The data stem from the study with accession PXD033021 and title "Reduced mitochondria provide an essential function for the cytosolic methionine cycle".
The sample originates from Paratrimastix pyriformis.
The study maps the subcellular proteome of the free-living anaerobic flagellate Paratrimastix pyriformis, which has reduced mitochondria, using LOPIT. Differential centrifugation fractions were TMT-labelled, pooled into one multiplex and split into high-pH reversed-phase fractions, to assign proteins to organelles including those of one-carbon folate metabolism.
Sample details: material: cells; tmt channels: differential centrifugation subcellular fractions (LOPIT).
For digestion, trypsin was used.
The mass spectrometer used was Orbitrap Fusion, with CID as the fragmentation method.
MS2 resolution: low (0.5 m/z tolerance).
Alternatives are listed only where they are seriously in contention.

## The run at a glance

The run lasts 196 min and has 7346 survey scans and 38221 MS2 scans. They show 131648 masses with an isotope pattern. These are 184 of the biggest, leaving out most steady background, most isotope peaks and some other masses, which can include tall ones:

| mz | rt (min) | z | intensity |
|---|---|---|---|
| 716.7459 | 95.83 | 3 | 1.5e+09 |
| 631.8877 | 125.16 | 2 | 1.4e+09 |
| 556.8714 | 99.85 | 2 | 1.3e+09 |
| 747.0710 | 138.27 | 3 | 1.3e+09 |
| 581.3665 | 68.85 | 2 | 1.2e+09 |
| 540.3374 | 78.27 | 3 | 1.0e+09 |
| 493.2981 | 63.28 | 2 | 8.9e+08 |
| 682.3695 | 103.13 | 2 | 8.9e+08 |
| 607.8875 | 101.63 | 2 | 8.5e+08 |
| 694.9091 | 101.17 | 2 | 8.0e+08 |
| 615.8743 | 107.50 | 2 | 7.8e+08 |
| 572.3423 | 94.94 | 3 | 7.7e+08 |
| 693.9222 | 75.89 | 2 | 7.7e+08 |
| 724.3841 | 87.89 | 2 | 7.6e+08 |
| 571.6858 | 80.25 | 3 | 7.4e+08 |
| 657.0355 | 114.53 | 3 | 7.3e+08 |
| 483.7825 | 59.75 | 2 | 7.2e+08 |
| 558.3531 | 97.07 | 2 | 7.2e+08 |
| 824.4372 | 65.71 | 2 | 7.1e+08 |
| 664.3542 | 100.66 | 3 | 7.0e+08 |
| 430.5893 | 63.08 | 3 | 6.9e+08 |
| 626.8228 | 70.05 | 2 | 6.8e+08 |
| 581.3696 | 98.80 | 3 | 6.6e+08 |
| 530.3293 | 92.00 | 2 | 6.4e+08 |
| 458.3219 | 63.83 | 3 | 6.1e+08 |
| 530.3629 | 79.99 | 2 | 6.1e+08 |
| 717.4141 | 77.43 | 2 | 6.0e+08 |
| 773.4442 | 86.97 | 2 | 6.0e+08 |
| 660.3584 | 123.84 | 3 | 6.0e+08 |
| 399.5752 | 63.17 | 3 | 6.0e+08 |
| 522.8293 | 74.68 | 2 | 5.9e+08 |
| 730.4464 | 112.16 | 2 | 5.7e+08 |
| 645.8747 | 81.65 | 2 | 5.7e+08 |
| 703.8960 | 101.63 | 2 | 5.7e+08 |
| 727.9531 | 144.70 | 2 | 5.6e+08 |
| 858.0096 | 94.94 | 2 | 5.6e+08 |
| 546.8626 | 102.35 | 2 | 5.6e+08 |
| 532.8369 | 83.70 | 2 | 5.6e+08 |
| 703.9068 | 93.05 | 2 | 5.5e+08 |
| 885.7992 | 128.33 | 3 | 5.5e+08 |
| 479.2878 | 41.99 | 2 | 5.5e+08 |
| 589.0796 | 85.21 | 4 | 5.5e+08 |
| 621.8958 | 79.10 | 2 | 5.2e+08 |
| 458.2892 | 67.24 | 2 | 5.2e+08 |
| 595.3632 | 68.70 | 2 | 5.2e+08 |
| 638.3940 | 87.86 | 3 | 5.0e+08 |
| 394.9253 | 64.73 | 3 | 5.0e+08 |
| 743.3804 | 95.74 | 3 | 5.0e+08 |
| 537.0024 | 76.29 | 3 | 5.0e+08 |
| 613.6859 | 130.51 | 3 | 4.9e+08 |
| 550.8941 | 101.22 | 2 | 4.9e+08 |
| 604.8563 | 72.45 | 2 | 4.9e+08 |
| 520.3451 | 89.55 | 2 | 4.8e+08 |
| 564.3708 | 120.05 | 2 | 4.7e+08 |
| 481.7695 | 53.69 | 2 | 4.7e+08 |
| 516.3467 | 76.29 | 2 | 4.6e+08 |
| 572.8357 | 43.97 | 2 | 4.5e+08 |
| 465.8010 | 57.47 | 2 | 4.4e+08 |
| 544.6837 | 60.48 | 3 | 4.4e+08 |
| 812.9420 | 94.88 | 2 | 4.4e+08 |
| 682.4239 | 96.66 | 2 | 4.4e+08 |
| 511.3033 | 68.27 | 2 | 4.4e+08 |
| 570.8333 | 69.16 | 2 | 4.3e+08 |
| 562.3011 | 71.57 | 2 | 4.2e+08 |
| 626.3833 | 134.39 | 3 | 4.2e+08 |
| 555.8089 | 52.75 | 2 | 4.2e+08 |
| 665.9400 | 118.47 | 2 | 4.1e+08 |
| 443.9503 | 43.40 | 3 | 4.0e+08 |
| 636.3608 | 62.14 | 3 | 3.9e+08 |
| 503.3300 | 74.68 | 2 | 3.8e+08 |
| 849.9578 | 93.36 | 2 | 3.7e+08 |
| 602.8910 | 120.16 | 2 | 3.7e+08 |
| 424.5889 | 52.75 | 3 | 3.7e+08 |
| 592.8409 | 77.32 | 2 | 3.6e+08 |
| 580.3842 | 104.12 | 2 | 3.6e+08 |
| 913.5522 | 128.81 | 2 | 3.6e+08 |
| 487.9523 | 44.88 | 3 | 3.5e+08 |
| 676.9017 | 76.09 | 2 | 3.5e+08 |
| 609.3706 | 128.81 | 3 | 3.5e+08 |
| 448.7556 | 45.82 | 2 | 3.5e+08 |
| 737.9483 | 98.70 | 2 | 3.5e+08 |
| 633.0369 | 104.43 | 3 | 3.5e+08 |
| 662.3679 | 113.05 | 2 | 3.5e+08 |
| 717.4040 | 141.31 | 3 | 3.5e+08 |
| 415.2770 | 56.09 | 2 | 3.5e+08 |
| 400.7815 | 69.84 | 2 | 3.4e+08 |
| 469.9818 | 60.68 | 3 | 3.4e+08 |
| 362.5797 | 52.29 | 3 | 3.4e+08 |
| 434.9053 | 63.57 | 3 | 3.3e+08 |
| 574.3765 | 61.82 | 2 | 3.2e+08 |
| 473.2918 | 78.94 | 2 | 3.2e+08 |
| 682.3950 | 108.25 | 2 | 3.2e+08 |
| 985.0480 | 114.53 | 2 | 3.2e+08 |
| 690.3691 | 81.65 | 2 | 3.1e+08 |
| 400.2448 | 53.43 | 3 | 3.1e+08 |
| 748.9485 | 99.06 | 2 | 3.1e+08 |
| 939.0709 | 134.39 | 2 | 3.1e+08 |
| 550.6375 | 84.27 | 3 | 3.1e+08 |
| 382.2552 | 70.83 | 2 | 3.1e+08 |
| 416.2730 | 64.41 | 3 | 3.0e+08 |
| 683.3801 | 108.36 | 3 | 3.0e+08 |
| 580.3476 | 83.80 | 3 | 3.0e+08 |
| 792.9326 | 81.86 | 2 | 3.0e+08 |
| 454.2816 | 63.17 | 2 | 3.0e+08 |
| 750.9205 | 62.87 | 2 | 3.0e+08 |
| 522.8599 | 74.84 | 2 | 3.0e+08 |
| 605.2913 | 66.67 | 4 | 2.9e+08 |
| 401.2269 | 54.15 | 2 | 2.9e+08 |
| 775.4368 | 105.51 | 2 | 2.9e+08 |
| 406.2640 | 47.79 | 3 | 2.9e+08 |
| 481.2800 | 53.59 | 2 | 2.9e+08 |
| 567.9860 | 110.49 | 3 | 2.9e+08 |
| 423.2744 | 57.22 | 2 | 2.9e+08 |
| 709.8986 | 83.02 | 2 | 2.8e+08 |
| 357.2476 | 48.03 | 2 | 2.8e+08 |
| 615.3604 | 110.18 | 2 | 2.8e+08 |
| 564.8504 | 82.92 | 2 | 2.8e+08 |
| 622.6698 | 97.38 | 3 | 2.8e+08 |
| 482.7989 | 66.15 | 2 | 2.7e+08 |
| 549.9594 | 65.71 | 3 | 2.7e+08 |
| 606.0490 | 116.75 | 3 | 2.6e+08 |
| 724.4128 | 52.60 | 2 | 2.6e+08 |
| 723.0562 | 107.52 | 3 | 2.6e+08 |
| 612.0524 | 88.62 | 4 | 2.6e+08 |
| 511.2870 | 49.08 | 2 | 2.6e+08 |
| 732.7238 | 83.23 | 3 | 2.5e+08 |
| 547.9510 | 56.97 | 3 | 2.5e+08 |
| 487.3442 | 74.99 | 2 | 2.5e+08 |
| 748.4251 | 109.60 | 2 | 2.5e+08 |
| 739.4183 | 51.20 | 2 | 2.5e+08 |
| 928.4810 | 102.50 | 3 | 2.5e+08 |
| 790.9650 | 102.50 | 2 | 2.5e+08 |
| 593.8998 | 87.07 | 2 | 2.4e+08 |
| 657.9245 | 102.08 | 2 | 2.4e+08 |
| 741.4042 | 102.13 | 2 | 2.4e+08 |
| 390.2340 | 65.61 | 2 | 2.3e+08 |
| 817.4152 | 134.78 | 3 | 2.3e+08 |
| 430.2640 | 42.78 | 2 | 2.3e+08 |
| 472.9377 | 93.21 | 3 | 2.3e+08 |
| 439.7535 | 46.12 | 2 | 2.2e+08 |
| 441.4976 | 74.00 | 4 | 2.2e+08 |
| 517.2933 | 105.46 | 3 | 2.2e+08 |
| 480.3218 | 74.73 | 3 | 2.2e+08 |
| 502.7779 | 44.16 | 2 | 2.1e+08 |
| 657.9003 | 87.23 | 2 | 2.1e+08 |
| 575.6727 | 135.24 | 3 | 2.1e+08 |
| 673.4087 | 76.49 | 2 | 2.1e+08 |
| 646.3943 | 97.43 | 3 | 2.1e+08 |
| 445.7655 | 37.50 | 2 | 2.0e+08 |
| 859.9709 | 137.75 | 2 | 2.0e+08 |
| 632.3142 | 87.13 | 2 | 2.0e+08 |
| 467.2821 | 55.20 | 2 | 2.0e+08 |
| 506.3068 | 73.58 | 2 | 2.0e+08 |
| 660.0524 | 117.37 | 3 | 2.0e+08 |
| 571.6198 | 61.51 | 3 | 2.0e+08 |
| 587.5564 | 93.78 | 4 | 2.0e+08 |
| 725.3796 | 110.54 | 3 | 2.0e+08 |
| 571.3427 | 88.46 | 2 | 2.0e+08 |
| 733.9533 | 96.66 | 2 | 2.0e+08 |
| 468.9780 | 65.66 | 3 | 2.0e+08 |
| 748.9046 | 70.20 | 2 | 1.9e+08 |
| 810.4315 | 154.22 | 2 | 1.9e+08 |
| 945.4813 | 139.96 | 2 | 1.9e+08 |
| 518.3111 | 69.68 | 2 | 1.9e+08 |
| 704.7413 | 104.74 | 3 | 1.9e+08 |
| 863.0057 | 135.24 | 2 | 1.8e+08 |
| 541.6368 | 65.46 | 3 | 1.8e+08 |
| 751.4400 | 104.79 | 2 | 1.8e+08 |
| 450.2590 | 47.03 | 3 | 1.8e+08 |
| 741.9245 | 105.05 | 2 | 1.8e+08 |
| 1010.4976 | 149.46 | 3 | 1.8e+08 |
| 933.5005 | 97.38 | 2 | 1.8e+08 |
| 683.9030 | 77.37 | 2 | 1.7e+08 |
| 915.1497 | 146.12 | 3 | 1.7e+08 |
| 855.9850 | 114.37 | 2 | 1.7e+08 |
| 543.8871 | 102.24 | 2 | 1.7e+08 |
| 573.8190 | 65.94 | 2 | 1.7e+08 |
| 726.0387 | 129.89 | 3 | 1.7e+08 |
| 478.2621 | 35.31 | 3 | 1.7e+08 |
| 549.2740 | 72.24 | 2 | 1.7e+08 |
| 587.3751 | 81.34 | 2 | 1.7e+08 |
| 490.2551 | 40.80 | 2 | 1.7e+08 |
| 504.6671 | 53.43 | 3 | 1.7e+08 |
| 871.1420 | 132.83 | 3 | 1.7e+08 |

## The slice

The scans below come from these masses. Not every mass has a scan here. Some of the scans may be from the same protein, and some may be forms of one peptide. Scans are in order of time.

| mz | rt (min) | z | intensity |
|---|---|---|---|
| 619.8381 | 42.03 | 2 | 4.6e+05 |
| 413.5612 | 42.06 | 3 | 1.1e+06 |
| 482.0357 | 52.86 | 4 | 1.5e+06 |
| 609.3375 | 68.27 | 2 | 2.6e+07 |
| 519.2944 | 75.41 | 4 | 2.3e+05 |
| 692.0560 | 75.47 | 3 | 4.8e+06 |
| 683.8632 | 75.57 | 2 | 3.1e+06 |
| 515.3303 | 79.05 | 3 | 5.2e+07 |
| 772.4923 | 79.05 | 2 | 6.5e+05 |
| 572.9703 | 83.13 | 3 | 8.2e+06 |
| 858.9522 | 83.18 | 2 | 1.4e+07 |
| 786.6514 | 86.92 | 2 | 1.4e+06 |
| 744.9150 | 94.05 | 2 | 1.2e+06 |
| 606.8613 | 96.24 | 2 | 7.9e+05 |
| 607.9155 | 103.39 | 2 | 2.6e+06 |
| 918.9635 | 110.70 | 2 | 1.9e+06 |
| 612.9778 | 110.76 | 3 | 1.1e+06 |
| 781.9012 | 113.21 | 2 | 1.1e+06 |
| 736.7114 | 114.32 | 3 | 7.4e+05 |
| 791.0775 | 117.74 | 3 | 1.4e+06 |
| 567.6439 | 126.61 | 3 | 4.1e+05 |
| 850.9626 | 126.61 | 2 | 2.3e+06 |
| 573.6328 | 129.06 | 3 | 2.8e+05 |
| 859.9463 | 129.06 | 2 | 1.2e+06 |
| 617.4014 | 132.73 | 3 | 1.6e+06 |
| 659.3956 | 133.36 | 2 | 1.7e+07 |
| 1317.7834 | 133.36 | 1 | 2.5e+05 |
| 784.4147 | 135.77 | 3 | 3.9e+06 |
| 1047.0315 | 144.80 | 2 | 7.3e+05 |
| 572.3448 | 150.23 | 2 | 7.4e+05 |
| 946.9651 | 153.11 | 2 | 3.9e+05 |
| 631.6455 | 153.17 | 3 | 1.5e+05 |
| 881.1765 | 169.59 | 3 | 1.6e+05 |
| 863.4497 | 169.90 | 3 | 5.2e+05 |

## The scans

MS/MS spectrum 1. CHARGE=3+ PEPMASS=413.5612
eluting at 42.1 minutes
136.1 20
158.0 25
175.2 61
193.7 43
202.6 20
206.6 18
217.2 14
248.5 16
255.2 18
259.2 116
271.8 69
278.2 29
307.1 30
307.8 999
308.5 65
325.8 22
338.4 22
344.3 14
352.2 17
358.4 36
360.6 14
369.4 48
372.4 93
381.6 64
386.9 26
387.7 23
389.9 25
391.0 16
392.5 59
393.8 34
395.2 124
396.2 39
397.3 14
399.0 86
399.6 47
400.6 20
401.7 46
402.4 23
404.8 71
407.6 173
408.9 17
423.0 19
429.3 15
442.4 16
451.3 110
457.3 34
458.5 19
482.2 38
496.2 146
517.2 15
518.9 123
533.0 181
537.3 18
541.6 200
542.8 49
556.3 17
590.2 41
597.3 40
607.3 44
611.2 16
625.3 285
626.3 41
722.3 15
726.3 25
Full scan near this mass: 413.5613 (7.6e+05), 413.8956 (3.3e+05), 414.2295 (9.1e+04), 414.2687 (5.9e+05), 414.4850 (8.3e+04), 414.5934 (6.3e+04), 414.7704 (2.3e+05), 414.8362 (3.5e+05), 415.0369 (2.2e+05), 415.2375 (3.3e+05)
First choice: (+229.16)-RLDETGYR
Confidence: 0.99
Protein: Trafficking protein particle complex subunit (PAPYR_1562, A0ABQ8URW5)
Interpreted peaks: [(175.2, "y1"), (338.4, "y2"), (395.2, "y3"), (496.2, "y4"), (625.3, "y5"), (307.8, "b3++"), (372.4, "b4++"), (451.3, "b6++"), (533.0, "b7++"), (358.4, "a1"), (407.6, "p-H2O+++"), (396.2, "y3 isotope"), (626.3, "y5 isotope")]

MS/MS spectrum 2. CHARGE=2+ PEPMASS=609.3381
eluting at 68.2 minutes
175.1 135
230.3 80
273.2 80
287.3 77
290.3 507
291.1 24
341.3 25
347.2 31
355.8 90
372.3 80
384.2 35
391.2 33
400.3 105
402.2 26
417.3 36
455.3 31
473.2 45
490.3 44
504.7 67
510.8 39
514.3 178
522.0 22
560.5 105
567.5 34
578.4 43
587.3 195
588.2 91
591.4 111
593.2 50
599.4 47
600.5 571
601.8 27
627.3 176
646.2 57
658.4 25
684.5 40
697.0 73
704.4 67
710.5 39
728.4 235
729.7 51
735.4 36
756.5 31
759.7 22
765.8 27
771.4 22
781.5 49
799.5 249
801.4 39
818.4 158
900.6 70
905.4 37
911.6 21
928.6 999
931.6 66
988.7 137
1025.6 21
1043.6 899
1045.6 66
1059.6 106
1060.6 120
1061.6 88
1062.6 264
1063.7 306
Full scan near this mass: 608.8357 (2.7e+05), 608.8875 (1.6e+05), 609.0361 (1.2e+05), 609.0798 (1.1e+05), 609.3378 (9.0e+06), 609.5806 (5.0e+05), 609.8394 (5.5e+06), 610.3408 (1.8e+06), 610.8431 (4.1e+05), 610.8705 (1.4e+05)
First choice: (+229.16)-GINLTAEDR
Confidence: 0.99
Protein: Elongation factor 2 (PAPYR_8680, A0ABQ8UCI6)
Interpreted peaks: [(175.1, "y1"), (290.3, "y2"), (490.3, "y4"), (591.4, "y5"), (704.4, "y6"), (818.4, "y7"), (931.6, "y8"), (287.3, "b1"), (400.3, "b2"), (514.3, "b3"), (627.3, "b4"), (728.4, "b5"), (799.5, "b6"), (928.6, "b7"), (1043.6, "b8"), (273.2, "y2-NH3"), (402.2, "y3-NH3"), (473.2, "y4-NH3"), (801.4, "y7-NH3"), (710.5, "b5-H2O"), (781.5, "b6-H2O"), (911.6, "b7-NH3"), (1025.6, "b8-H2O"), (372.3, "a2"), (900.6, "a7"), (600.5, "p-H2O++")]

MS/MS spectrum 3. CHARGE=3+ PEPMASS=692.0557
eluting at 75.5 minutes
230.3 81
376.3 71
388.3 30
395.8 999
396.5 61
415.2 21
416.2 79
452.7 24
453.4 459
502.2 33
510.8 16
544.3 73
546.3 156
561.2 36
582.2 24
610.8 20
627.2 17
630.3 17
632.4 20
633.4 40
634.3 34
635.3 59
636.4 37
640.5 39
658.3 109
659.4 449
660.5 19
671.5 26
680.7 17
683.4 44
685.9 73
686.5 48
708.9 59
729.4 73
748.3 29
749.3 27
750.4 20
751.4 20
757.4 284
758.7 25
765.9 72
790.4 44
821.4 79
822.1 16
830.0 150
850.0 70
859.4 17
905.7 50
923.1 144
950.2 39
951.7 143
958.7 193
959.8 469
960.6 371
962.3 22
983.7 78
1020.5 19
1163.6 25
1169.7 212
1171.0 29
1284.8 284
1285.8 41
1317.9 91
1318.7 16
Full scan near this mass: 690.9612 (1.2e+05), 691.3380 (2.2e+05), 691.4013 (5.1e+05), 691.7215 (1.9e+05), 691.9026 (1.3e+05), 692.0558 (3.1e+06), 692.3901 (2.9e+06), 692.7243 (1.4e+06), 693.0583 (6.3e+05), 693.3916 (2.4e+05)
First choice: (+229.16)-WQNVPEADDGK(+229.16)K(+229.16)
Confidence: 0.99
Protein: Elongation factor 2 (PAPYR_8680, A0ABQ8UCI6)
Interpreted peaks: [(376.3, "y1"), (790.4, "y3"), (395.8, "y3++"), (905.7, "y4"), (453.4, "y4++"), (546.3, "y6++"), (1317.9, "y8"), (659.4, "y8++"), (708.9, "y9++"), (765.9, "y10++"), (830.0, "y11++"), (416.2, "b1"), (544.3, "b2"), (658.3, "b3"), (757.4, "b4"), (983.7, "b6"), (1169.7, "b8"), (1284.8, "b9"), (671.5, "b10++"), (850.0, "b11++"), (640.5, "b3-H2O"), (388.3, "a1"), (729.4, "a4"), (1285.8, "b9 isotope"), (1318.7, "y8 isotope")]

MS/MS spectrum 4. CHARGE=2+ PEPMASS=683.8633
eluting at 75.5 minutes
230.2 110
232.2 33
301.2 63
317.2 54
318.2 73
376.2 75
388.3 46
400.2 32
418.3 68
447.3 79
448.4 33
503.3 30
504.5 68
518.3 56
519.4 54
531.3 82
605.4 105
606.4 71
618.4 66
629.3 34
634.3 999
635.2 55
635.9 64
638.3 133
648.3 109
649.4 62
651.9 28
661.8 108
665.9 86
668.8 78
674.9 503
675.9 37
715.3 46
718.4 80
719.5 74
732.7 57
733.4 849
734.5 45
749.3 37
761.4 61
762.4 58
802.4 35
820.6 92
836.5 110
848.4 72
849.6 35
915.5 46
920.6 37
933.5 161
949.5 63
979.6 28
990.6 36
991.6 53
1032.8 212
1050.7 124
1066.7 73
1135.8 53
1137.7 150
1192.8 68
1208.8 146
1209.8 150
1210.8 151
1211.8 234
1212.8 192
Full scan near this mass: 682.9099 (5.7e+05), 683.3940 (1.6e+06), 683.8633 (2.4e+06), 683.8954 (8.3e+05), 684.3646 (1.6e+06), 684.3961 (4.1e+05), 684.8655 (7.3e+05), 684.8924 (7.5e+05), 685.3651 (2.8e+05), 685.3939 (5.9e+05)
First choice: (+229.16)-STLSDSLVC(+57.02)R
Confidence: 0.99
Protein: Elongation factor 2 (PAPYR_8680, A0ABQ8UCI6)
Interpreted peaks: [(634.3, "y5"), (749.3, "y6"), (836.5, "y7"), (949.5, "y8"), (1050.7, "y9"), (418.3, "b2"), (531.3, "b3"), (618.4, "b4"), (733.4, "b5"), (820.6, "b6"), (933.5, "b7"), (1032.8, "b8"), (1192.8, "b9"), (400.2, "b2-H2O"), (715.3, "b5-H2O"), (802.4, "b6-H2O"), (915.5, "b7-H2O"), (503.3, "a3"), (674.9, "p-H2O++"), (635.2, "y5 isotope"), (734.5, "b5 isotope")]

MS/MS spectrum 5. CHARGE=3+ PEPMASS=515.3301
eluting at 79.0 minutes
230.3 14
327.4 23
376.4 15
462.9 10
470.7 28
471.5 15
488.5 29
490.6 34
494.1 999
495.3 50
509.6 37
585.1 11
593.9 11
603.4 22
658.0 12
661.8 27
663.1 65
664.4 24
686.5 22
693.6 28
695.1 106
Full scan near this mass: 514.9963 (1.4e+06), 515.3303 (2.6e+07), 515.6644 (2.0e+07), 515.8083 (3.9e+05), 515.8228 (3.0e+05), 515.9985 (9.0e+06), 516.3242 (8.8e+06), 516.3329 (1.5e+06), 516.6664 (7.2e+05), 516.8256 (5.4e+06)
First choice: (+229.16)-VRPVLM(+15.99)LNK(+229.16)
Confidence: 0.90
Protein: Elongation factor 2 (PAPYR_8680, A0ABQ8UCI6)
Interpreted peaks: [(490.6, "y2"), (603.4, "y3"), (509.6, "p-H2O+++")]

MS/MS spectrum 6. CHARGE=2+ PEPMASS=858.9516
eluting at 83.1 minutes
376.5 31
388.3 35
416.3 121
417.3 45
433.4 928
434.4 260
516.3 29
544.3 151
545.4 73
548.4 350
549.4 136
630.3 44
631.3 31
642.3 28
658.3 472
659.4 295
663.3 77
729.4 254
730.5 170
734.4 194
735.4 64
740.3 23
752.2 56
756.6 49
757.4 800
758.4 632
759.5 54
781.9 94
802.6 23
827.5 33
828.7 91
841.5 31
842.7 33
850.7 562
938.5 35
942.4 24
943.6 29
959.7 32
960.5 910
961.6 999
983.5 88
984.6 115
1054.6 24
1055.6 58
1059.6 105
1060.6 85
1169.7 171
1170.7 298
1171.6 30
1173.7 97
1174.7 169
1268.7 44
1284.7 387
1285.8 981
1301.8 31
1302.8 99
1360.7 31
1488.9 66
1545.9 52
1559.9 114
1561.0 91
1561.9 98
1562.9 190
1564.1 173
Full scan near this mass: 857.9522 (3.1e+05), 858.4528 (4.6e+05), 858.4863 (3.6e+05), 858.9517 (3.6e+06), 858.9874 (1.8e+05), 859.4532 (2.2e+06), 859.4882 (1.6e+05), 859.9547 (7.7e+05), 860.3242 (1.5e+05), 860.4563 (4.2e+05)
Relative to scan 3, the neutral mass is about 357.26 Da lighter. Shared peaks include that scan's b1, b2, b3, b4, b6, b8, b9 and y1. Moved by the same mass: scan 3's y3 to 433.4 (y2 here), y4 to 548.4 (y3 here), y8 to 960.5 (y7 here).
First choice: (+229.16)-WQNVPEADDGK(+229.16)
Confidence: 0.99
Protein: Elongation factor 2 (PAPYR_8680, A0ABQ8UCI6)
Interpreted peaks: [(376.5, "y1"), (433.4, "y2"), (548.4, "y3"), (663.3, "y4"), (734.4, "y5"), (960.5, "y7"), (1059.6, "y8"), (1173.7, "y9"), (416.3, "b1"), (544.3, "b2"), (658.3, "b3"), (757.4, "b4"), (983.5, "b6"), (1054.6, "b7"), (1169.7, "b8"), (1284.7, "b9"), (943.6, "y7-NH3"), (642.3, "y10-H2O++"), (740.3, "b4-NH3"), (388.3, "a1"), (516.3, "a2"), (630.3, "a3"), (729.4, "a4"), (417.3, "b1 isotope"), (434.4, "y2 isotope"), (545.4, "b2 isotope"), (549.4, "y3 isotope"), (735.4, "y5 isotope"), (1060.6, "y8 isotope")]

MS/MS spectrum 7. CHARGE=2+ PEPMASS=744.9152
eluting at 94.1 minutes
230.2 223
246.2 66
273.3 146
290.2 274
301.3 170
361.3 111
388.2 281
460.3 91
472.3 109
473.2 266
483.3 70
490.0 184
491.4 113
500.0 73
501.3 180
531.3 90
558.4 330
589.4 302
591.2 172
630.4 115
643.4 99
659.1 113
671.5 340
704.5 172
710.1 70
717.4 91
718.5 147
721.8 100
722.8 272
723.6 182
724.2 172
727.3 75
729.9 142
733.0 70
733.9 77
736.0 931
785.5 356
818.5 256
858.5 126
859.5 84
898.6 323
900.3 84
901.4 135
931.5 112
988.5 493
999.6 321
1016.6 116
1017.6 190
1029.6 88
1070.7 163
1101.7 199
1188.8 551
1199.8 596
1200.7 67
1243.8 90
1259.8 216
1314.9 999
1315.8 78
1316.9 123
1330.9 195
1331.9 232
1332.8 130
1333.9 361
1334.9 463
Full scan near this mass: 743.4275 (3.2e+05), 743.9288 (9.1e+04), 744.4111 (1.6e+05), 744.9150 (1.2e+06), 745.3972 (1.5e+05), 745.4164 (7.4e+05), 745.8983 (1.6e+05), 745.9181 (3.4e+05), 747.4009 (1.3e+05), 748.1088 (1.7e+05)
Compared with scan 2, this peptide measures about 271.15 Da heavier. Shared peaks include scan 2's y2, y5, y6, y7 and y8. Moved by the same mass: that scan's b1 to 558.4 (b4 here), b2 to 671.5 (b5 here), b3 to 785.5 (b6 here), b4 to 898.6 (b7 here), b5 to 999.6 (b8 here).
First choice: (+229.16)-ASLGINLTAEDR
Confidence: 0.99
Protein: Elongation factor 2 (PAPYR_8680, A0ABQ8UCI6)
Interpreted peaks: [(290.2, "y2"), (591.2, "y5"), (704.5, "y6"), (818.5, "y7"), (931.5, "y8"), (988.5, "y9"), (1101.7, "y10"), (1188.8, "y11"), (301.3, "b1"), (388.2, "b2"), (501.3, "b3"), (558.4, "b4"), (671.5, "b5"), (785.5, "b6"), (898.6, "b7"), (999.6, "b8"), (1070.7, "b9"), (1199.8, "b10"), (1314.9, "b11"), (472.3, "y4-H2O"), (483.3, "b3-H2O"), (273.3, "a1"), (643.4, "a5"), (473.2, "a3 or y4-NH3"), (736.0, "p-H2O++"), (1200.7, "b10 isotope"), (1315.8, "b11 isotope")]

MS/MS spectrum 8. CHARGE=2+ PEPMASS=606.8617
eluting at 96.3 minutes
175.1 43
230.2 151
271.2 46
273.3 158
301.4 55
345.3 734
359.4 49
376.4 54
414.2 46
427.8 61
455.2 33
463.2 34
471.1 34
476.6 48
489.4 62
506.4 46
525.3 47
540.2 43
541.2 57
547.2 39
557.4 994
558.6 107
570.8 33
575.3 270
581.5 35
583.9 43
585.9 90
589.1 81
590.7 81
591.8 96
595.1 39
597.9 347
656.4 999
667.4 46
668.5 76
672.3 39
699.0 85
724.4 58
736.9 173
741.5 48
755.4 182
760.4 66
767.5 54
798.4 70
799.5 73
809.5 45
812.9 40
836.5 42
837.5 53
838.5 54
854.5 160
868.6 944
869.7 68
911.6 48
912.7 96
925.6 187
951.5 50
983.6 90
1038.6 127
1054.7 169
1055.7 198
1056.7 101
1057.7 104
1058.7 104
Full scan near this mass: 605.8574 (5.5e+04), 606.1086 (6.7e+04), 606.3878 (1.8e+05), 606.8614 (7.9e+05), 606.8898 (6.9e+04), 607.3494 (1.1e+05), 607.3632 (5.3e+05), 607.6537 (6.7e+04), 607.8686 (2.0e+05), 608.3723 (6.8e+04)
First choice: (+229.16)-DPVDVVALR
Confidence: 0.99
Protein: TBC1 domain family member 20 (PAPYR_8965, A0ABQ8UF34)
Interpreted peaks: [(175.1, "y1"), (359.4, "y3"), (557.4, "y5"), (868.6, "y8"), (345.3, "b1"), (541.2, "b3"), (656.4, "b4"), (755.4, "b5"), (854.5, "b6"), (925.6, "b7"), (1038.6, "b8"), (271.2, "y2-NH3"), (836.5, "b6-H2O"), (414.2, "a2"), (597.9, "p-H2O++"), (869.7, "y8 isotope")]

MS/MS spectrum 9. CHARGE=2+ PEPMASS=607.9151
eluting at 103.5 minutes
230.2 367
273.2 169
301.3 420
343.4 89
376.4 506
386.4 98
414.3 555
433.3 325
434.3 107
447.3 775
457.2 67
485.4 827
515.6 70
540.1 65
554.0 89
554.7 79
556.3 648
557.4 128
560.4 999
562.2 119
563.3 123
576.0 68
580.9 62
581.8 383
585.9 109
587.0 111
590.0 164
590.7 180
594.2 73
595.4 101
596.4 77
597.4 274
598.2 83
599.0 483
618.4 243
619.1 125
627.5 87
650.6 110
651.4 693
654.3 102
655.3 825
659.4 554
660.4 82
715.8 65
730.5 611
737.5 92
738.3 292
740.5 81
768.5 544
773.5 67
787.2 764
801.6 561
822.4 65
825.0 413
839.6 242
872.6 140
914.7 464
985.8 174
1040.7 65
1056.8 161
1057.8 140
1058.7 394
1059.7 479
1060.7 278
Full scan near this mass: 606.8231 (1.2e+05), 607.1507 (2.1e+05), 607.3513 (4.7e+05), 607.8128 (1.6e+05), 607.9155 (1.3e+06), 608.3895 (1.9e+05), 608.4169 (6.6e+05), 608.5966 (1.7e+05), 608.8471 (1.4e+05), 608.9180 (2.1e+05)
First choice: (+229.16)-ALAAVLAK(+229.16)
Confidence: 0.99
Protein: U-box domain-containing protein (PAPYR_4097, A0ABQ8UQ88)
Interpreted peaks: [(376.4, "y1"), (447.3, "y2"), (560.4, "y3"), (659.4, "y4"), (730.5, "y5"), (801.6, "y6"), (914.7, "y7"), (301.3, "b1"), (414.3, "b2"), (485.4, "b3"), (556.3, "b4"), (655.3, "b5"), (768.5, "b6"), (839.6, "b7"), (273.2, "a1"), (386.4, "a2"), (457.2, "a3"), (627.5, "a5"), (740.5, "a6"), (599.0, "p-H2O++"), (557.4, "b4 isotope"), (660.4, "y4 isotope")]

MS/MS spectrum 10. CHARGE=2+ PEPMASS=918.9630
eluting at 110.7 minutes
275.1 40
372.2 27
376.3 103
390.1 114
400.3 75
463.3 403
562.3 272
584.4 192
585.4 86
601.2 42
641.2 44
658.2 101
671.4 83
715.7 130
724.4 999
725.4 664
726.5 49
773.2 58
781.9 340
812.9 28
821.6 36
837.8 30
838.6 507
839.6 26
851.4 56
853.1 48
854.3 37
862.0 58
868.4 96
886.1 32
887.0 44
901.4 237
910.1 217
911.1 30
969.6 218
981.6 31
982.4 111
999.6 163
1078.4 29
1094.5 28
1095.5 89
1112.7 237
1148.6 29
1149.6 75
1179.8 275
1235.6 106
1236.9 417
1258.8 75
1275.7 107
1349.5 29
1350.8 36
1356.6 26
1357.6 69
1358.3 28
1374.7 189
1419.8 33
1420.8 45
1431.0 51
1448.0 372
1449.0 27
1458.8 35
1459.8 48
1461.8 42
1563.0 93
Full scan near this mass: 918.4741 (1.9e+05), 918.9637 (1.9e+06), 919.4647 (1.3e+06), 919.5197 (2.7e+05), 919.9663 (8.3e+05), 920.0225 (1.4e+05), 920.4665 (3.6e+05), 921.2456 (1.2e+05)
First choice: NC(+57.02)DPNGPLMLYVSK(+229.16)
Confidence: 0.99
Protein: Elongation factor 2 (PAPYR_8680, A0ABQ8UCI6)
Interpreted peaks: [(376.3, "y1"), (463.3, "y2"), (562.3, "y3"), (838.6, "y5"), (969.6, "y6"), (1179.8, "y8"), (1236.9, "y9"), (1350.8, "y10"), (1448.0, "y11"), (724.4, "y11++"), (1563.0, "y12"), (781.9, "y12++"), (862.0, "y13++"), (275.1, "b2"), (390.1, "b3"), (601.2, "b5"), (658.2, "b6"), (868.4, "b8"), (999.6, "b9"), (1112.7, "b10"), (1275.7, "b11"), (1374.7, "b12"), (1461.8, "b13"), (821.6, "y5-NH3"), (715.7, "y11-H2O++"), (372.2, "b3-H2O"), (584.4, "b5-NH3"), (641.2, "b6-NH3"), (851.4, "b8-NH3"), (981.6, "b9-H2O"), (982.4, "b9-NH3"), (1094.5, "b10-H2O"), (1095.5, "b10-NH3"), (1356.6, "b12-H2O"), (1357.6, "b12-NH3"), (910.1, "p-H2O++"), (585.4, "b5-NH3 isotope"), (839.6, "y5 isotope"), (1449.0, "y11 isotope")]

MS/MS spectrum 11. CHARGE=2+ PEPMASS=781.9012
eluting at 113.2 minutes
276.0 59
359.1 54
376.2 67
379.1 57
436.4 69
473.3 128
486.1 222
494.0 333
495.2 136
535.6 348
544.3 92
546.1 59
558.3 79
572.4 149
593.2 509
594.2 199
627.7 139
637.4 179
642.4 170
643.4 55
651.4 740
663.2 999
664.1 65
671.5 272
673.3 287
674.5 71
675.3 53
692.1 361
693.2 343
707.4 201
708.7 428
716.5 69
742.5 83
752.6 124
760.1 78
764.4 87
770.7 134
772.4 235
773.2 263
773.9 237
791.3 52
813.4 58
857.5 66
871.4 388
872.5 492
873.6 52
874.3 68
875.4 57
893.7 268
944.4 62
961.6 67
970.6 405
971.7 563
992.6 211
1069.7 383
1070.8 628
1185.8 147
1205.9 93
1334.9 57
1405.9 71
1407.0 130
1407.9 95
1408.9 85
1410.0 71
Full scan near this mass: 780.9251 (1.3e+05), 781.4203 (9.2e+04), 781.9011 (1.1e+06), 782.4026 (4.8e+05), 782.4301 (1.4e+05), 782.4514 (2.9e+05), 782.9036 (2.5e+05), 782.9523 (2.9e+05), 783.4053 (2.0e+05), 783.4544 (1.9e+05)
First choice: (+229.16)-VTDGAVVVVDC(+57.02)AE
Confidence: 0.99
Protein: Elongation factor 2 (PAPYR_8680, A0ABQ8UCI6)
Interpreted peaks: [(379.1, "y3"), (494.0, "y4"), (593.2, "y5"), (692.1, "y6"), (791.3, "y7"), (673.3, "b5"), (772.4, "b6"), (871.4, "b7"), (970.6, "b8"), (1069.7, "b9"), (495.2, "y4 isotope"), (594.2, "y5 isotope")]

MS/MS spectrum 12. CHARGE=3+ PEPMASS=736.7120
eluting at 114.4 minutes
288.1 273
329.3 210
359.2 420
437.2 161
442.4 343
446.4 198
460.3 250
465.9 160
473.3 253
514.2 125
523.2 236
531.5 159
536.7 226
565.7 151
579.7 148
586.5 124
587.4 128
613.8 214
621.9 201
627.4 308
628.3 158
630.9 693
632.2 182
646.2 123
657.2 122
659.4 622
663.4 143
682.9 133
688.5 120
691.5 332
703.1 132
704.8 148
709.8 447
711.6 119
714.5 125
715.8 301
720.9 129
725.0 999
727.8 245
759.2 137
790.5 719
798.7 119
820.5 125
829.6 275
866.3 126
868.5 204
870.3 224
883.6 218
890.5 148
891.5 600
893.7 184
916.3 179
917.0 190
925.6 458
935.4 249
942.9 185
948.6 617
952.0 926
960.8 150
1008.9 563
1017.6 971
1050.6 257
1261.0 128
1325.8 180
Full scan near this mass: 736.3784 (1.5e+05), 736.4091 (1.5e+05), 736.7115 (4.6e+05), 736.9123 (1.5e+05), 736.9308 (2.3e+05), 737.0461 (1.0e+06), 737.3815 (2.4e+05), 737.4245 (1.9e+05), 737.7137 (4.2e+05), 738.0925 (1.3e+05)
First choice: (+229.16)-VANLYTGPLDDEC(+57.02)ATAIR
Confidence: 0.99
Protein: Elongation factor 2 (PAPYR_8680, A0ABQ8UCI6)
Interpreted peaks: [(288.1, "y2"), (359.2, "y3"), (460.3, "y4"), (691.5, "y6"), (820.5, "y7"), (935.4, "y8"), (1050.6, "y9"), (630.9, "y11++"), (659.4, "y12++"), (709.8, "y13++"), (329.3, "b1"), (627.4, "b4"), (790.5, "b5"), (891.5, "b6"), (948.6, "b7"), (579.7, "b9++"), (925.6, "b15++"), (960.8, "b16++"), (1017.6, "b17++"), (952.0, "b16-H2O++"), (628.3, "b4 isotope")]

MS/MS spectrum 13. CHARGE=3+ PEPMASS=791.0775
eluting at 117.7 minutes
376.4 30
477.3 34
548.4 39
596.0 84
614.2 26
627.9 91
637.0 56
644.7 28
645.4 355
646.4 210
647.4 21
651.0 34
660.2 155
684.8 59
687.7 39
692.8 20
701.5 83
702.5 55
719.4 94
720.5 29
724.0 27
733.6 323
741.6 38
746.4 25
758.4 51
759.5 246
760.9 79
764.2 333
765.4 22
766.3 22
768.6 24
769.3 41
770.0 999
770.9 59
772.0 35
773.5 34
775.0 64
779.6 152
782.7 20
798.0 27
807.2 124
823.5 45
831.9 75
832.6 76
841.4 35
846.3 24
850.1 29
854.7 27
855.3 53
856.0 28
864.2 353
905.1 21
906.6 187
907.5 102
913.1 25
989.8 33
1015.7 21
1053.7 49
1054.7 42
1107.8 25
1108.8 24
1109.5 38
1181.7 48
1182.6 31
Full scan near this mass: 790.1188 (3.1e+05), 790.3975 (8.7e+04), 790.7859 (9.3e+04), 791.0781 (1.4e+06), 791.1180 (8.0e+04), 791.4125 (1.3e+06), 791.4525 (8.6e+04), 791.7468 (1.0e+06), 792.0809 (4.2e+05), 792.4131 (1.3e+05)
First choice: no confident match

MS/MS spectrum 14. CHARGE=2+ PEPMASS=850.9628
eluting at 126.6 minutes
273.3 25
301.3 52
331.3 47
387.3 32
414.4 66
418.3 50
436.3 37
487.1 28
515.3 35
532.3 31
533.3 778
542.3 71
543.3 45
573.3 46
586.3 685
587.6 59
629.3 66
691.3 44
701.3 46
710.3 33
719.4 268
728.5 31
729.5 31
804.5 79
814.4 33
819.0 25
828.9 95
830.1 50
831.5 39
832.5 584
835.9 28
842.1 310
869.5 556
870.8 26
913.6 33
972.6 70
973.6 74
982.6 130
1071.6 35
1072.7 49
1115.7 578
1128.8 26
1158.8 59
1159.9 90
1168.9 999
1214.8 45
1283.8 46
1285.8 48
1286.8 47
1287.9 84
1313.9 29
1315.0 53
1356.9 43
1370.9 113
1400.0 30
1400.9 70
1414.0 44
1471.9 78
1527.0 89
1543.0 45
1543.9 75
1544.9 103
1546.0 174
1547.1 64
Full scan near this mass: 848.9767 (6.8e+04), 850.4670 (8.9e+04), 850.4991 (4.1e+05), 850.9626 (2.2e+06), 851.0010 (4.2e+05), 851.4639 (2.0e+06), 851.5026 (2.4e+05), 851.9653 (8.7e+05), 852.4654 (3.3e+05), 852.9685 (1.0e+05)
First choice: (+229.16)-TSDWLPADVAAGLR
Confidence: 0.99
Protein: U-box domain-containing protein (PAPYR_4097, A0ABQ8UQ88)
Interpreted peaks: [(586.3, "y6"), (869.5, "y9"), (982.6, "y10"), (1168.9, "y11"), (1283.8, "y12"), (1370.9, "y13"), (331.3, "b1"), (418.3, "b2"), (533.3, "b3"), (719.4, "b4"), (832.5, "b5"), (1115.7, "b8"), (1214.8, "b9"), (1285.8, "b10"), (1356.9, "b11"), (1527.0, "b13"), (515.3, "b3-H2O"), (814.4, "b5-H2O"), (691.3, "a4"), (804.5, "a5"), (972.6, "a7"), (842.1, "p-H2O++"), (1286.8, "b10 isotope")]

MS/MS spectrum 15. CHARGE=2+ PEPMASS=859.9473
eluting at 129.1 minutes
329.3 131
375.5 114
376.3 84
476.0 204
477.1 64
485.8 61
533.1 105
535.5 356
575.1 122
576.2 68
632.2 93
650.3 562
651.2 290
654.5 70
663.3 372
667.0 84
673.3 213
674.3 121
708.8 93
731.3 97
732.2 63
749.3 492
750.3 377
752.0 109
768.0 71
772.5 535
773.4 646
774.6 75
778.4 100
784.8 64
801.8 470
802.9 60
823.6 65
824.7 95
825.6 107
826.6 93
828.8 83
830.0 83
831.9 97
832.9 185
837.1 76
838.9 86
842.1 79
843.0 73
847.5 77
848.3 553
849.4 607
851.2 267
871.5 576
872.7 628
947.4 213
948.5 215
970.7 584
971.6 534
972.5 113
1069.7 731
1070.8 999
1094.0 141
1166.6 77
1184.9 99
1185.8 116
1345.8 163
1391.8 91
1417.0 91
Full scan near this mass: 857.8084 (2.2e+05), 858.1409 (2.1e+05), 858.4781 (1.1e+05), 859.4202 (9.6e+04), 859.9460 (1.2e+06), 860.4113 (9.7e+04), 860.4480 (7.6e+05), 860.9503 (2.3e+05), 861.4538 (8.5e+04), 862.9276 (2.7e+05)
Relative to scan 11, the neutral mass is about 156.09 Da heavier. Recurring here: that scan's b5, b6, b7, b8 and b9. Shifted by that mass: that scan's y3 to 535.5 (y5 here), y4 to 650.3 (y6 here), y5 to 749.3 (y7 here), y6 to 848.3 (y8 here), y7 to 947.4 (y9 here).
First choice: (+229.16)-VTDGAVVVVDC(+57.02)AEGV
Confidence: 0.99
Protein: Elongation factor 2 (PAPYR_8680, A0ABQ8UCI6)
Interpreted peaks: [(375.5, "y4"), (535.5, "y5"), (650.3, "y6"), (749.3, "y7"), (848.3, "y8"), (947.4, "y9"), (329.3, "b1"), (673.3, "b5"), (772.5, "b6"), (871.5, "b7"), (970.7, "b8"), (1069.7, "b9"), (1184.9, "b10"), (632.2, "y6-H2O"), (731.3, "y7-H2O"), (1166.6, "b10-H2O"), (851.2, "p-H2O++"), (651.2, "y6 isotope"), (674.3, "b5 isotope")]

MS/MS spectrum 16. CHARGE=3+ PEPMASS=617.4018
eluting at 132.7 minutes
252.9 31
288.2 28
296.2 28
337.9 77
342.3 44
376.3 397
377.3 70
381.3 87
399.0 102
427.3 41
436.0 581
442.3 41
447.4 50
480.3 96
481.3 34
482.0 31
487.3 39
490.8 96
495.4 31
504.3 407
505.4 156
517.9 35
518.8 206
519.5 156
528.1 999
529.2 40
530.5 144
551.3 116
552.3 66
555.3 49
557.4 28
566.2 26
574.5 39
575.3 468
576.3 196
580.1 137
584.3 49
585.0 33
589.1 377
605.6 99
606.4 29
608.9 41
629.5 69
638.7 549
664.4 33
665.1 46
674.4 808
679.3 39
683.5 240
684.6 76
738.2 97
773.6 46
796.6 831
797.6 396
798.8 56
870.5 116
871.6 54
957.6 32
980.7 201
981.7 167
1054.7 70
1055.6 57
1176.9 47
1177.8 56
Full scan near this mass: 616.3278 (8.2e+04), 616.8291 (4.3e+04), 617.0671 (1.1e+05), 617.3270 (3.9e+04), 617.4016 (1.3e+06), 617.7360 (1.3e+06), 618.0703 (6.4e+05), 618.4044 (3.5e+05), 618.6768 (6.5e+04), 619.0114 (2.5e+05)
First choice: (+229.16)-IVLQLPSPVVAQK(+229.16)
Confidence: 0.99
Protein: Elongation factor 2 (PAPYR_8680, A0ABQ8UCI6)
Interpreted peaks: [(376.3, "y1"), (504.3, "y2"), (252.9, "y2++"), (575.3, "y3"), (288.2, "y3++"), (674.4, "y4"), (337.9, "y4++"), (773.6, "y5"), (870.5, "y6"), (436.0, "y6++"), (957.6, "y7"), (1054.7, "y8"), (528.1, "y8++"), (584.3, "y9++"), (442.3, "b2"), (555.3, "b3"), (683.5, "b4"), (796.6, "b5"), (399.0, "b5++"), (447.4, "b6++"), (980.7, "b7"), (490.8, "b7++"), (1176.9, "b9"), (589.1, "b9++"), (638.7, "b10++"), (738.2, "b12++"), (487.3, "y2-NH3"), (557.4, "y3-H2O"), (518.8, "y8-H2O++"), (530.5, "b8-H2O++"), (580.1, "b9-H2O++"), (629.5, "b10-H2O++"), (377.3, "y1 isotope"), (505.4, "y2 isotope"), (576.3, "y3 isotope"), (684.6, "b4 isotope"), (797.6, "b5 isotope"), (871.6, "y6 isotope"), (1055.6, "y8 isotope")]

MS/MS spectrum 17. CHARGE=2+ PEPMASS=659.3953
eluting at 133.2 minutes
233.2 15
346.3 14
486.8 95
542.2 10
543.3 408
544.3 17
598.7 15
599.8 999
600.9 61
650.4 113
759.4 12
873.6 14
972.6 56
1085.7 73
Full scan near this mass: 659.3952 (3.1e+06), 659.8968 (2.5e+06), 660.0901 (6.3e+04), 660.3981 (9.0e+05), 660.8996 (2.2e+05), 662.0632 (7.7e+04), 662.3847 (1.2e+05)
First choice: (+229.16)-TIESVNVLIT
Confidence: 0.90
Protein: Elongation factor 2 (PAPYR_8680, A0ABQ8UCI6)
Interpreted peaks: [(233.2, "y2"), (346.3, "y3"), (873.6, "b6"), (972.6, "b7"), (486.8, "b7++"), (1085.7, "b8"), (650.4, "p-H2O++")]

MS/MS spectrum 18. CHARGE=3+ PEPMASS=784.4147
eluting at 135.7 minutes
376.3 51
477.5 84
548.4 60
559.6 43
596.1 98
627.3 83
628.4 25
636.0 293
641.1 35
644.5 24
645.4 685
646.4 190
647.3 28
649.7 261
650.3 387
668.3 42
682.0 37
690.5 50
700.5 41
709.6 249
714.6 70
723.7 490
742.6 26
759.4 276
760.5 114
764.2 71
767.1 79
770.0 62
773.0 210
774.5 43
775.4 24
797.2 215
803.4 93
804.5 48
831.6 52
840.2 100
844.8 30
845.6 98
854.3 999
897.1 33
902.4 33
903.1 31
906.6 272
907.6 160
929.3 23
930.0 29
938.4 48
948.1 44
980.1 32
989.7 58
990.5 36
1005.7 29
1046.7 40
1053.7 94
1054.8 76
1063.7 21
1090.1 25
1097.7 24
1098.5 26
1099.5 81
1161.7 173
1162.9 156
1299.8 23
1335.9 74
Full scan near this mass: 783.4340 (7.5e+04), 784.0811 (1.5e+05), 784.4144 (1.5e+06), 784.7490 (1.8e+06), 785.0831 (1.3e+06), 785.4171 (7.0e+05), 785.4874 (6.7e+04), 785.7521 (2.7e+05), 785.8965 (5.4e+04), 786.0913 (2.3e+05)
First choice: (+229.16)-LSEMLWGDHFFNPATK(+229.16)
Confidence: 0.99
Protein: Elongation factor 2 (PAPYR_8680, A0ABQ8UCI6)
Interpreted peaks: [(376.3, "y1"), (477.5, "y2"), (548.4, "y3"), (645.4, "y4"), (759.4, "y5"), (906.6, "y6"), (1053.7, "y7"), (596.1, "y8++"), (682.0, "y10++"), (831.6, "y12++"), (897.1, "y13++"), (690.5, "b4"), (803.4, "b5"), (989.7, "b6"), (1046.7, "b7"), (1161.7, "b8"), (649.7, "b9++"), (723.7, "b10++"), (797.2, "b11++"), (854.3, "b12++"), (902.4, "b13++"), (627.3, "y4-H2O"), (646.4, "y4 isotope"), (760.5, "y5 isotope"), (804.5, "b5 isotope"), (907.6, "y6 isotope"), (990.5, "b6 isotope"), (1054.8, "y7 isotope"), (1162.9, "b8 isotope")]

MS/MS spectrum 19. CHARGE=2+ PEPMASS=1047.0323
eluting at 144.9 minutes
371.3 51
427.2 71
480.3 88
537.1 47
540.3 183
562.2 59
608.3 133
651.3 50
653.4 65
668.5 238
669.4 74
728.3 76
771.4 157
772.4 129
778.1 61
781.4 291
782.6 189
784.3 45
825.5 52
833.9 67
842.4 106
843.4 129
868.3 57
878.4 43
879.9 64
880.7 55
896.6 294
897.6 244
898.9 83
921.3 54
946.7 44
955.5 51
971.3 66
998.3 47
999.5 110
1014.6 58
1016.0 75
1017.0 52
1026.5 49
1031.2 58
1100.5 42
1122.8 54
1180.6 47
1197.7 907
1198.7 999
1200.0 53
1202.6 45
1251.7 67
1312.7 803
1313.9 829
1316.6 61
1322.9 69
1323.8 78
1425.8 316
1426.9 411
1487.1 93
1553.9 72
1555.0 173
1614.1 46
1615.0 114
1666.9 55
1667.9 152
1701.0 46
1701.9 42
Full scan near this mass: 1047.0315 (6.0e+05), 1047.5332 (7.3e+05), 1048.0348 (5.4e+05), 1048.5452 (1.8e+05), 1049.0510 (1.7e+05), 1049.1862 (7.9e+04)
First choice: ALLELQLDPEEAYQSFAR
Confidence: 0.99
Protein: Elongation factor 2 (PAPYR_8680, A0ABQ8UCI6)
Interpreted peaks: [(480.3, "y4"), (608.3, "y5"), (771.4, "y6"), (842.4, "y7"), (971.3, "y8"), (1100.5, "y9"), (1197.7, "y10"), (1312.7, "y11"), (1425.8, "y12"), (1553.9, "y13"), (1666.9, "y14"), (833.9, "y14++"), (898.9, "y15++"), (427.2, "b4"), (540.3, "b5"), (668.5, "b6"), (781.4, "b7"), (896.6, "b8"), (1122.8, "b10"), (1251.7, "b11"), (1322.9, "b12"), (1701.0, "b15"), (1180.6, "y10-NH3"), (651.3, "b6-NH3"), (878.4, "b8-H2O"), (669.4, "b6 isotope"), (782.6, "b7 isotope"), (1313.9, "y11 isotope"), (1701.9, "b15 isotope")]

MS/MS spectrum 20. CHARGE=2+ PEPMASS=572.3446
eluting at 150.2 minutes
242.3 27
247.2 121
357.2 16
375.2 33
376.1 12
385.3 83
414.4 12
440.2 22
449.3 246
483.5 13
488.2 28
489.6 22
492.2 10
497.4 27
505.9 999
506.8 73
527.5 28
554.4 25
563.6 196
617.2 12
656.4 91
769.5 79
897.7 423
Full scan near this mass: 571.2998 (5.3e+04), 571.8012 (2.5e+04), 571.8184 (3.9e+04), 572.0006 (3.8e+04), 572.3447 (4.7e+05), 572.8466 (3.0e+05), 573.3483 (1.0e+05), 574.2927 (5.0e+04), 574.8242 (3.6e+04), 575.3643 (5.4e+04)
First choice: (+229.16)-ALLELQLD
Confidence: 0.99
Protein: Elongation factor 2 (PAPYR_8680, A0ABQ8UCI6)
Interpreted peaks: [(247.2, "y2"), (375.2, "y3"), (488.2, "y4"), (414.4, "b2"), (527.5, "b3"), (656.4, "b4"), (769.5, "b5"), (897.7, "b6"), (563.6, "p-H2O++"), (376.1, "y3 isotope")]

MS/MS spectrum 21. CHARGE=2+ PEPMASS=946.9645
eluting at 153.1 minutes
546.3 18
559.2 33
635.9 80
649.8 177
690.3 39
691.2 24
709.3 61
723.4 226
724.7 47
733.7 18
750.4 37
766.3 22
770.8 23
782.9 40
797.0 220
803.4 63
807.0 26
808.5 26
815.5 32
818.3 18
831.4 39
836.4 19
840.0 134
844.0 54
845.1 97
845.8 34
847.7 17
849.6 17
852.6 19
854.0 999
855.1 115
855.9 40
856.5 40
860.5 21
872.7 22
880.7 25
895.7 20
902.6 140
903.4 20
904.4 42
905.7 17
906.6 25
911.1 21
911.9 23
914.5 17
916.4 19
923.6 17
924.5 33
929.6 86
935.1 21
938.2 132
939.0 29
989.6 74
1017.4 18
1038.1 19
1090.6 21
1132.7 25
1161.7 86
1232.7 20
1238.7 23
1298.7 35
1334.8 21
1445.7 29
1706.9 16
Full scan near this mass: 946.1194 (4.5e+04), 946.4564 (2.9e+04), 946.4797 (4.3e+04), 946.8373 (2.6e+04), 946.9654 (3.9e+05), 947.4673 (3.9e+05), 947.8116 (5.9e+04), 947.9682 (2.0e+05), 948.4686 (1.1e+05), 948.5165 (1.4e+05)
Compared with scan 18, this peptide measures about 458.31 Da lighter. Recurring here: scan 18's b4, b5, b6, b8, b9++, b11++, b12++ and b13++.
First choice: (+229.16)-LSEMLWGDHFFNPA
Confidence: 0.99
Protein: Elongation factor 2 (PAPYR_8680, A0ABQ8UCI6)
Interpreted peaks: [(904.4, "y8"), (1090.6, "y9"), (1334.8, "y11"), (559.2, "b3"), (690.3, "b4"), (803.4, "b5"), (989.6, "b6"), (1161.7, "b8"), (1298.7, "b9"), (649.8, "b9++"), (797.0, "b11++"), (1706.9, "b12"), (854.0, "b12++"), (902.6, "b13++"), (845.1, "b12-H2O++"), (723.4, "b10++ or y12-H2O++"), (938.2, "p-H2O++")]

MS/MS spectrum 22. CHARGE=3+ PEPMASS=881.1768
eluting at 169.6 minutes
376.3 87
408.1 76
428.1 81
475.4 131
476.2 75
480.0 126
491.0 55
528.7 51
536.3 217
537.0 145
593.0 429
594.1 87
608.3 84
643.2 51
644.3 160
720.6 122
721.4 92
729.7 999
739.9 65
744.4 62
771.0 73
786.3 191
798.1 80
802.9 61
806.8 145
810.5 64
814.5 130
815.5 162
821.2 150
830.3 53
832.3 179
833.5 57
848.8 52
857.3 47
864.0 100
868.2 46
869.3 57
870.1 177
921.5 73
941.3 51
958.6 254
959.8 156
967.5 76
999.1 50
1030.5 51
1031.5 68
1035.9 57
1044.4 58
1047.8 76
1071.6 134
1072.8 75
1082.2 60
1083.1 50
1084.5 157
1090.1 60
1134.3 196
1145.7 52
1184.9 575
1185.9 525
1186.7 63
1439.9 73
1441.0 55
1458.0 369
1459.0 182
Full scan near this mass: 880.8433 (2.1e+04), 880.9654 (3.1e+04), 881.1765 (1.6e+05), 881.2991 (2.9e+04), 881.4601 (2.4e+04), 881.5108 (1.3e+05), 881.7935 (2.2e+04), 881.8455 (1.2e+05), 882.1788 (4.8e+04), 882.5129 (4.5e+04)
First choice: no confident match

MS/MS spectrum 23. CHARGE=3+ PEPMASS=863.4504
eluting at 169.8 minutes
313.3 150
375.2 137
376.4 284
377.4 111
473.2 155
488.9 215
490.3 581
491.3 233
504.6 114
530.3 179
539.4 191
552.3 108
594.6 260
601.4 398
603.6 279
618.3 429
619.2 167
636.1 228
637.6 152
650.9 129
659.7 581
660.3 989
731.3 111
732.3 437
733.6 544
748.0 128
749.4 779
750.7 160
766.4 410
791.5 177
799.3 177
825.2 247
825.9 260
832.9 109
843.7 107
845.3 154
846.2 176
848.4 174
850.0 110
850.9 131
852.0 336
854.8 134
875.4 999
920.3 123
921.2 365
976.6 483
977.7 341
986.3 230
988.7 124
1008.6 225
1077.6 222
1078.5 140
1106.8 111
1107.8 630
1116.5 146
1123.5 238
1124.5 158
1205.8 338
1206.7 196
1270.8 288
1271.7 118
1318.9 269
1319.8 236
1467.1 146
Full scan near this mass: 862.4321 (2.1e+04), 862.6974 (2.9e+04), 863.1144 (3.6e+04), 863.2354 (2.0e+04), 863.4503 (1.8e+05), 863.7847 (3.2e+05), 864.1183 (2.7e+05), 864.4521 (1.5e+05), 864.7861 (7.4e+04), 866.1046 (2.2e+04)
First choice: (+229.16)-FIM(+15.99)EPITQIFDC(+57.02)VMQNK(+229.16)
Confidence: 0.99
Protein: Elongation factor 2 (PAPYR_8680, A0ABQ8UCI6)
Interpreted peaks: [(376.4, "y1"), (618.3, "y3"), (749.4, "y4"), (375.2, "y4++"), (848.4, "y5"), (1008.6, "y6"), (1123.5, "y7"), (1270.8, "y8"), (636.1, "y8++"), (1106.8, "y16++"), (766.4, "b4"), (1077.6, "b7"), (1205.8, "b8"), (603.6, "b8++"), (1318.9, "b9"), (660.3, "b9++"), (733.6, "b10++"), (986.3, "b14++"), (594.6, "b8-H2O++"), (650.9, "b9-H2O++"), (490.3, "y2 or b2"), (976.6, "b6 or y14++"), (619.2, "y3 isotope"), (1078.5, "b7 isotope"), (1124.5, "y7 isotope"), (1206.7, "b8 isotope"), (1271.7, "y8 isotope"), (1319.8, "b9 isotope")]

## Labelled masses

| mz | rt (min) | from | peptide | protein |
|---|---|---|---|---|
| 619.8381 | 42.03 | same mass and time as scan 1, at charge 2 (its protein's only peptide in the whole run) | (+229.16)-RLDETGYR | Trafficking protein particle complex subunit (A0ABQ8URW5) (rests on one peptide) |
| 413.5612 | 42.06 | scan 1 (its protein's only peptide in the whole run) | (+229.16)-RLDETGYR | Trafficking protein particle complex subunit (A0ABQ8URW5) (rests on one peptide) |
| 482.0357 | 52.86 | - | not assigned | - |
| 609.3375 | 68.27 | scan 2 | (+229.16)-GINLTAEDR | Elongation factor 2 (A0ABQ8UCI6) |
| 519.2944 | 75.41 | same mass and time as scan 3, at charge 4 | (+229.16)-WQNVPEADDGK(+229.16)K(+229.16) | Elongation factor 2 (A0ABQ8UCI6) |
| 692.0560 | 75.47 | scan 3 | (+229.16)-WQNVPEADDGK(+229.16)K(+229.16) | Elongation factor 2 (A0ABQ8UCI6) |
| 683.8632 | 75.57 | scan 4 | (+229.16)-STLSDSLVC(+57.02)R | Elongation factor 2 (A0ABQ8UCI6) |
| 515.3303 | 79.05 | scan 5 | (+229.16)-VRPVLM(+15.99)LNK(+229.16) | Elongation factor 2 (A0ABQ8UCI6) |
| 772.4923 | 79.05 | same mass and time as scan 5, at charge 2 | (+229.16)-VRPVLM(+15.99)LNK(+229.16) | Elongation factor 2 (A0ABQ8UCI6) |
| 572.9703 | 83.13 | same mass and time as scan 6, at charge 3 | (+229.16)-WQNVPEADDGK(+229.16) | Elongation factor 2 (A0ABQ8UCI6) |
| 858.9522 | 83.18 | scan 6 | (+229.16)-WQNVPEADDGK(+229.16) | Elongation factor 2 (A0ABQ8UCI6) |
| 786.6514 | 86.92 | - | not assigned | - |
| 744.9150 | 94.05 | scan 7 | (+229.16)-ASLGINLTAEDR | Elongation factor 2 (A0ABQ8UCI6) |
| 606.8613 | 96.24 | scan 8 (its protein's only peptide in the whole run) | (+229.16)-DPVDVVALR | TBC1 domain family member 20 (A0ABQ8UF34) (rests on one peptide) |
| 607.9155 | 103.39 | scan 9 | (+229.16)-ALAAVLAK(+229.16) | U-box domain-containing protein (A0ABQ8UQ88) |
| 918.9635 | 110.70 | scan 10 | NC(+57.02)DPNGPLMLYVSK(+229.16) | Elongation factor 2 (A0ABQ8UCI6) |
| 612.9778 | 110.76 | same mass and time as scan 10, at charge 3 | NC(+57.02)DPNGPLMLYVSK(+229.16) | Elongation factor 2 (A0ABQ8UCI6) |
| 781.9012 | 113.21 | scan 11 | (+229.16)-VTDGAVVVVDC(+57.02)AE | Elongation factor 2 (A0ABQ8UCI6) |
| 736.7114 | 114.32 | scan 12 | (+229.16)-VANLYTGPLDDEC(+57.02)ATAIR | Elongation factor 2 (A0ABQ8UCI6) |
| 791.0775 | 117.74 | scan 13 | not assigned | - |
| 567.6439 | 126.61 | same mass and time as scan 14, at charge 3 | (+229.16)-TSDWLPADVAAGLR | U-box domain-containing protein (A0ABQ8UQ88) |
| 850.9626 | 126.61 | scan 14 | (+229.16)-TSDWLPADVAAGLR | U-box domain-containing protein (A0ABQ8UQ88) |
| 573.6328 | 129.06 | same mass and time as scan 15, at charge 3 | (+229.16)-VTDGAVVVVDC(+57.02)AEGV | Elongation factor 2 (A0ABQ8UCI6) |
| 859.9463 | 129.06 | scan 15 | (+229.16)-VTDGAVVVVDC(+57.02)AEGV | Elongation factor 2 (A0ABQ8UCI6) |
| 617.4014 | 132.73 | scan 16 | (+229.16)-IVLQLPSPVVAQK(+229.16) | Elongation factor 2 (A0ABQ8UCI6) |
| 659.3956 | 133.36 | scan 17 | (+229.16)-TIESVNVLIT | Elongation factor 2 (A0ABQ8UCI6) |
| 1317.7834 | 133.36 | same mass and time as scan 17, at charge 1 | (+229.16)-TIESVNVLIT | Elongation factor 2 (A0ABQ8UCI6) |
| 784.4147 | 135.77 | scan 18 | (+229.16)-LSEMLWGDHFFNPATK(+229.16) | Elongation factor 2 (A0ABQ8UCI6) |
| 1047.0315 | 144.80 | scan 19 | ALLELQLDPEEAYQSFAR | Elongation factor 2 (A0ABQ8UCI6) |
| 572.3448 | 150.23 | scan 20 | (+229.16)-ALLELQLD | Elongation factor 2 (A0ABQ8UCI6) |
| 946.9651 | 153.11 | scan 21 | (+229.16)-LSEMLWGDHFFNPA | Elongation factor 2 (A0ABQ8UCI6) |
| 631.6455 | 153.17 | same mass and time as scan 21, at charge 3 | (+229.16)-LSEMLWGDHFFNPA | Elongation factor 2 (A0ABQ8UCI6) |
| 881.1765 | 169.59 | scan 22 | not assigned | - |
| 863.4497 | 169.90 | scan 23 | (+229.16)-FIM(+15.99)EPITQIFDC(+57.02)VMQNK(+229.16) | Elongation factor 2 (A0ABQ8UCI6) |

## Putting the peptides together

- Scans 2, 3, 4, 5, 6, 7, 10, 11, 12, 15, 16, 17, 18, 19, 20, 21 and 23: 17 peptides of Elongation factor 2 (PAPYR_8680, A0ABQ8UCI6). These scans cover residues 102-111, 182-196, 212-220, 224-251, 301-316, 318-329, 337-353, 362-373, 399-411 and 414-445 of its 902 residues.
- Scans 9 and 14: 2 peptides of U-box domain-containing protein (PAPYR_4097, A0ABQ8UQ88). These scans cover residues 358-371 and 655-662 of its 917 residues.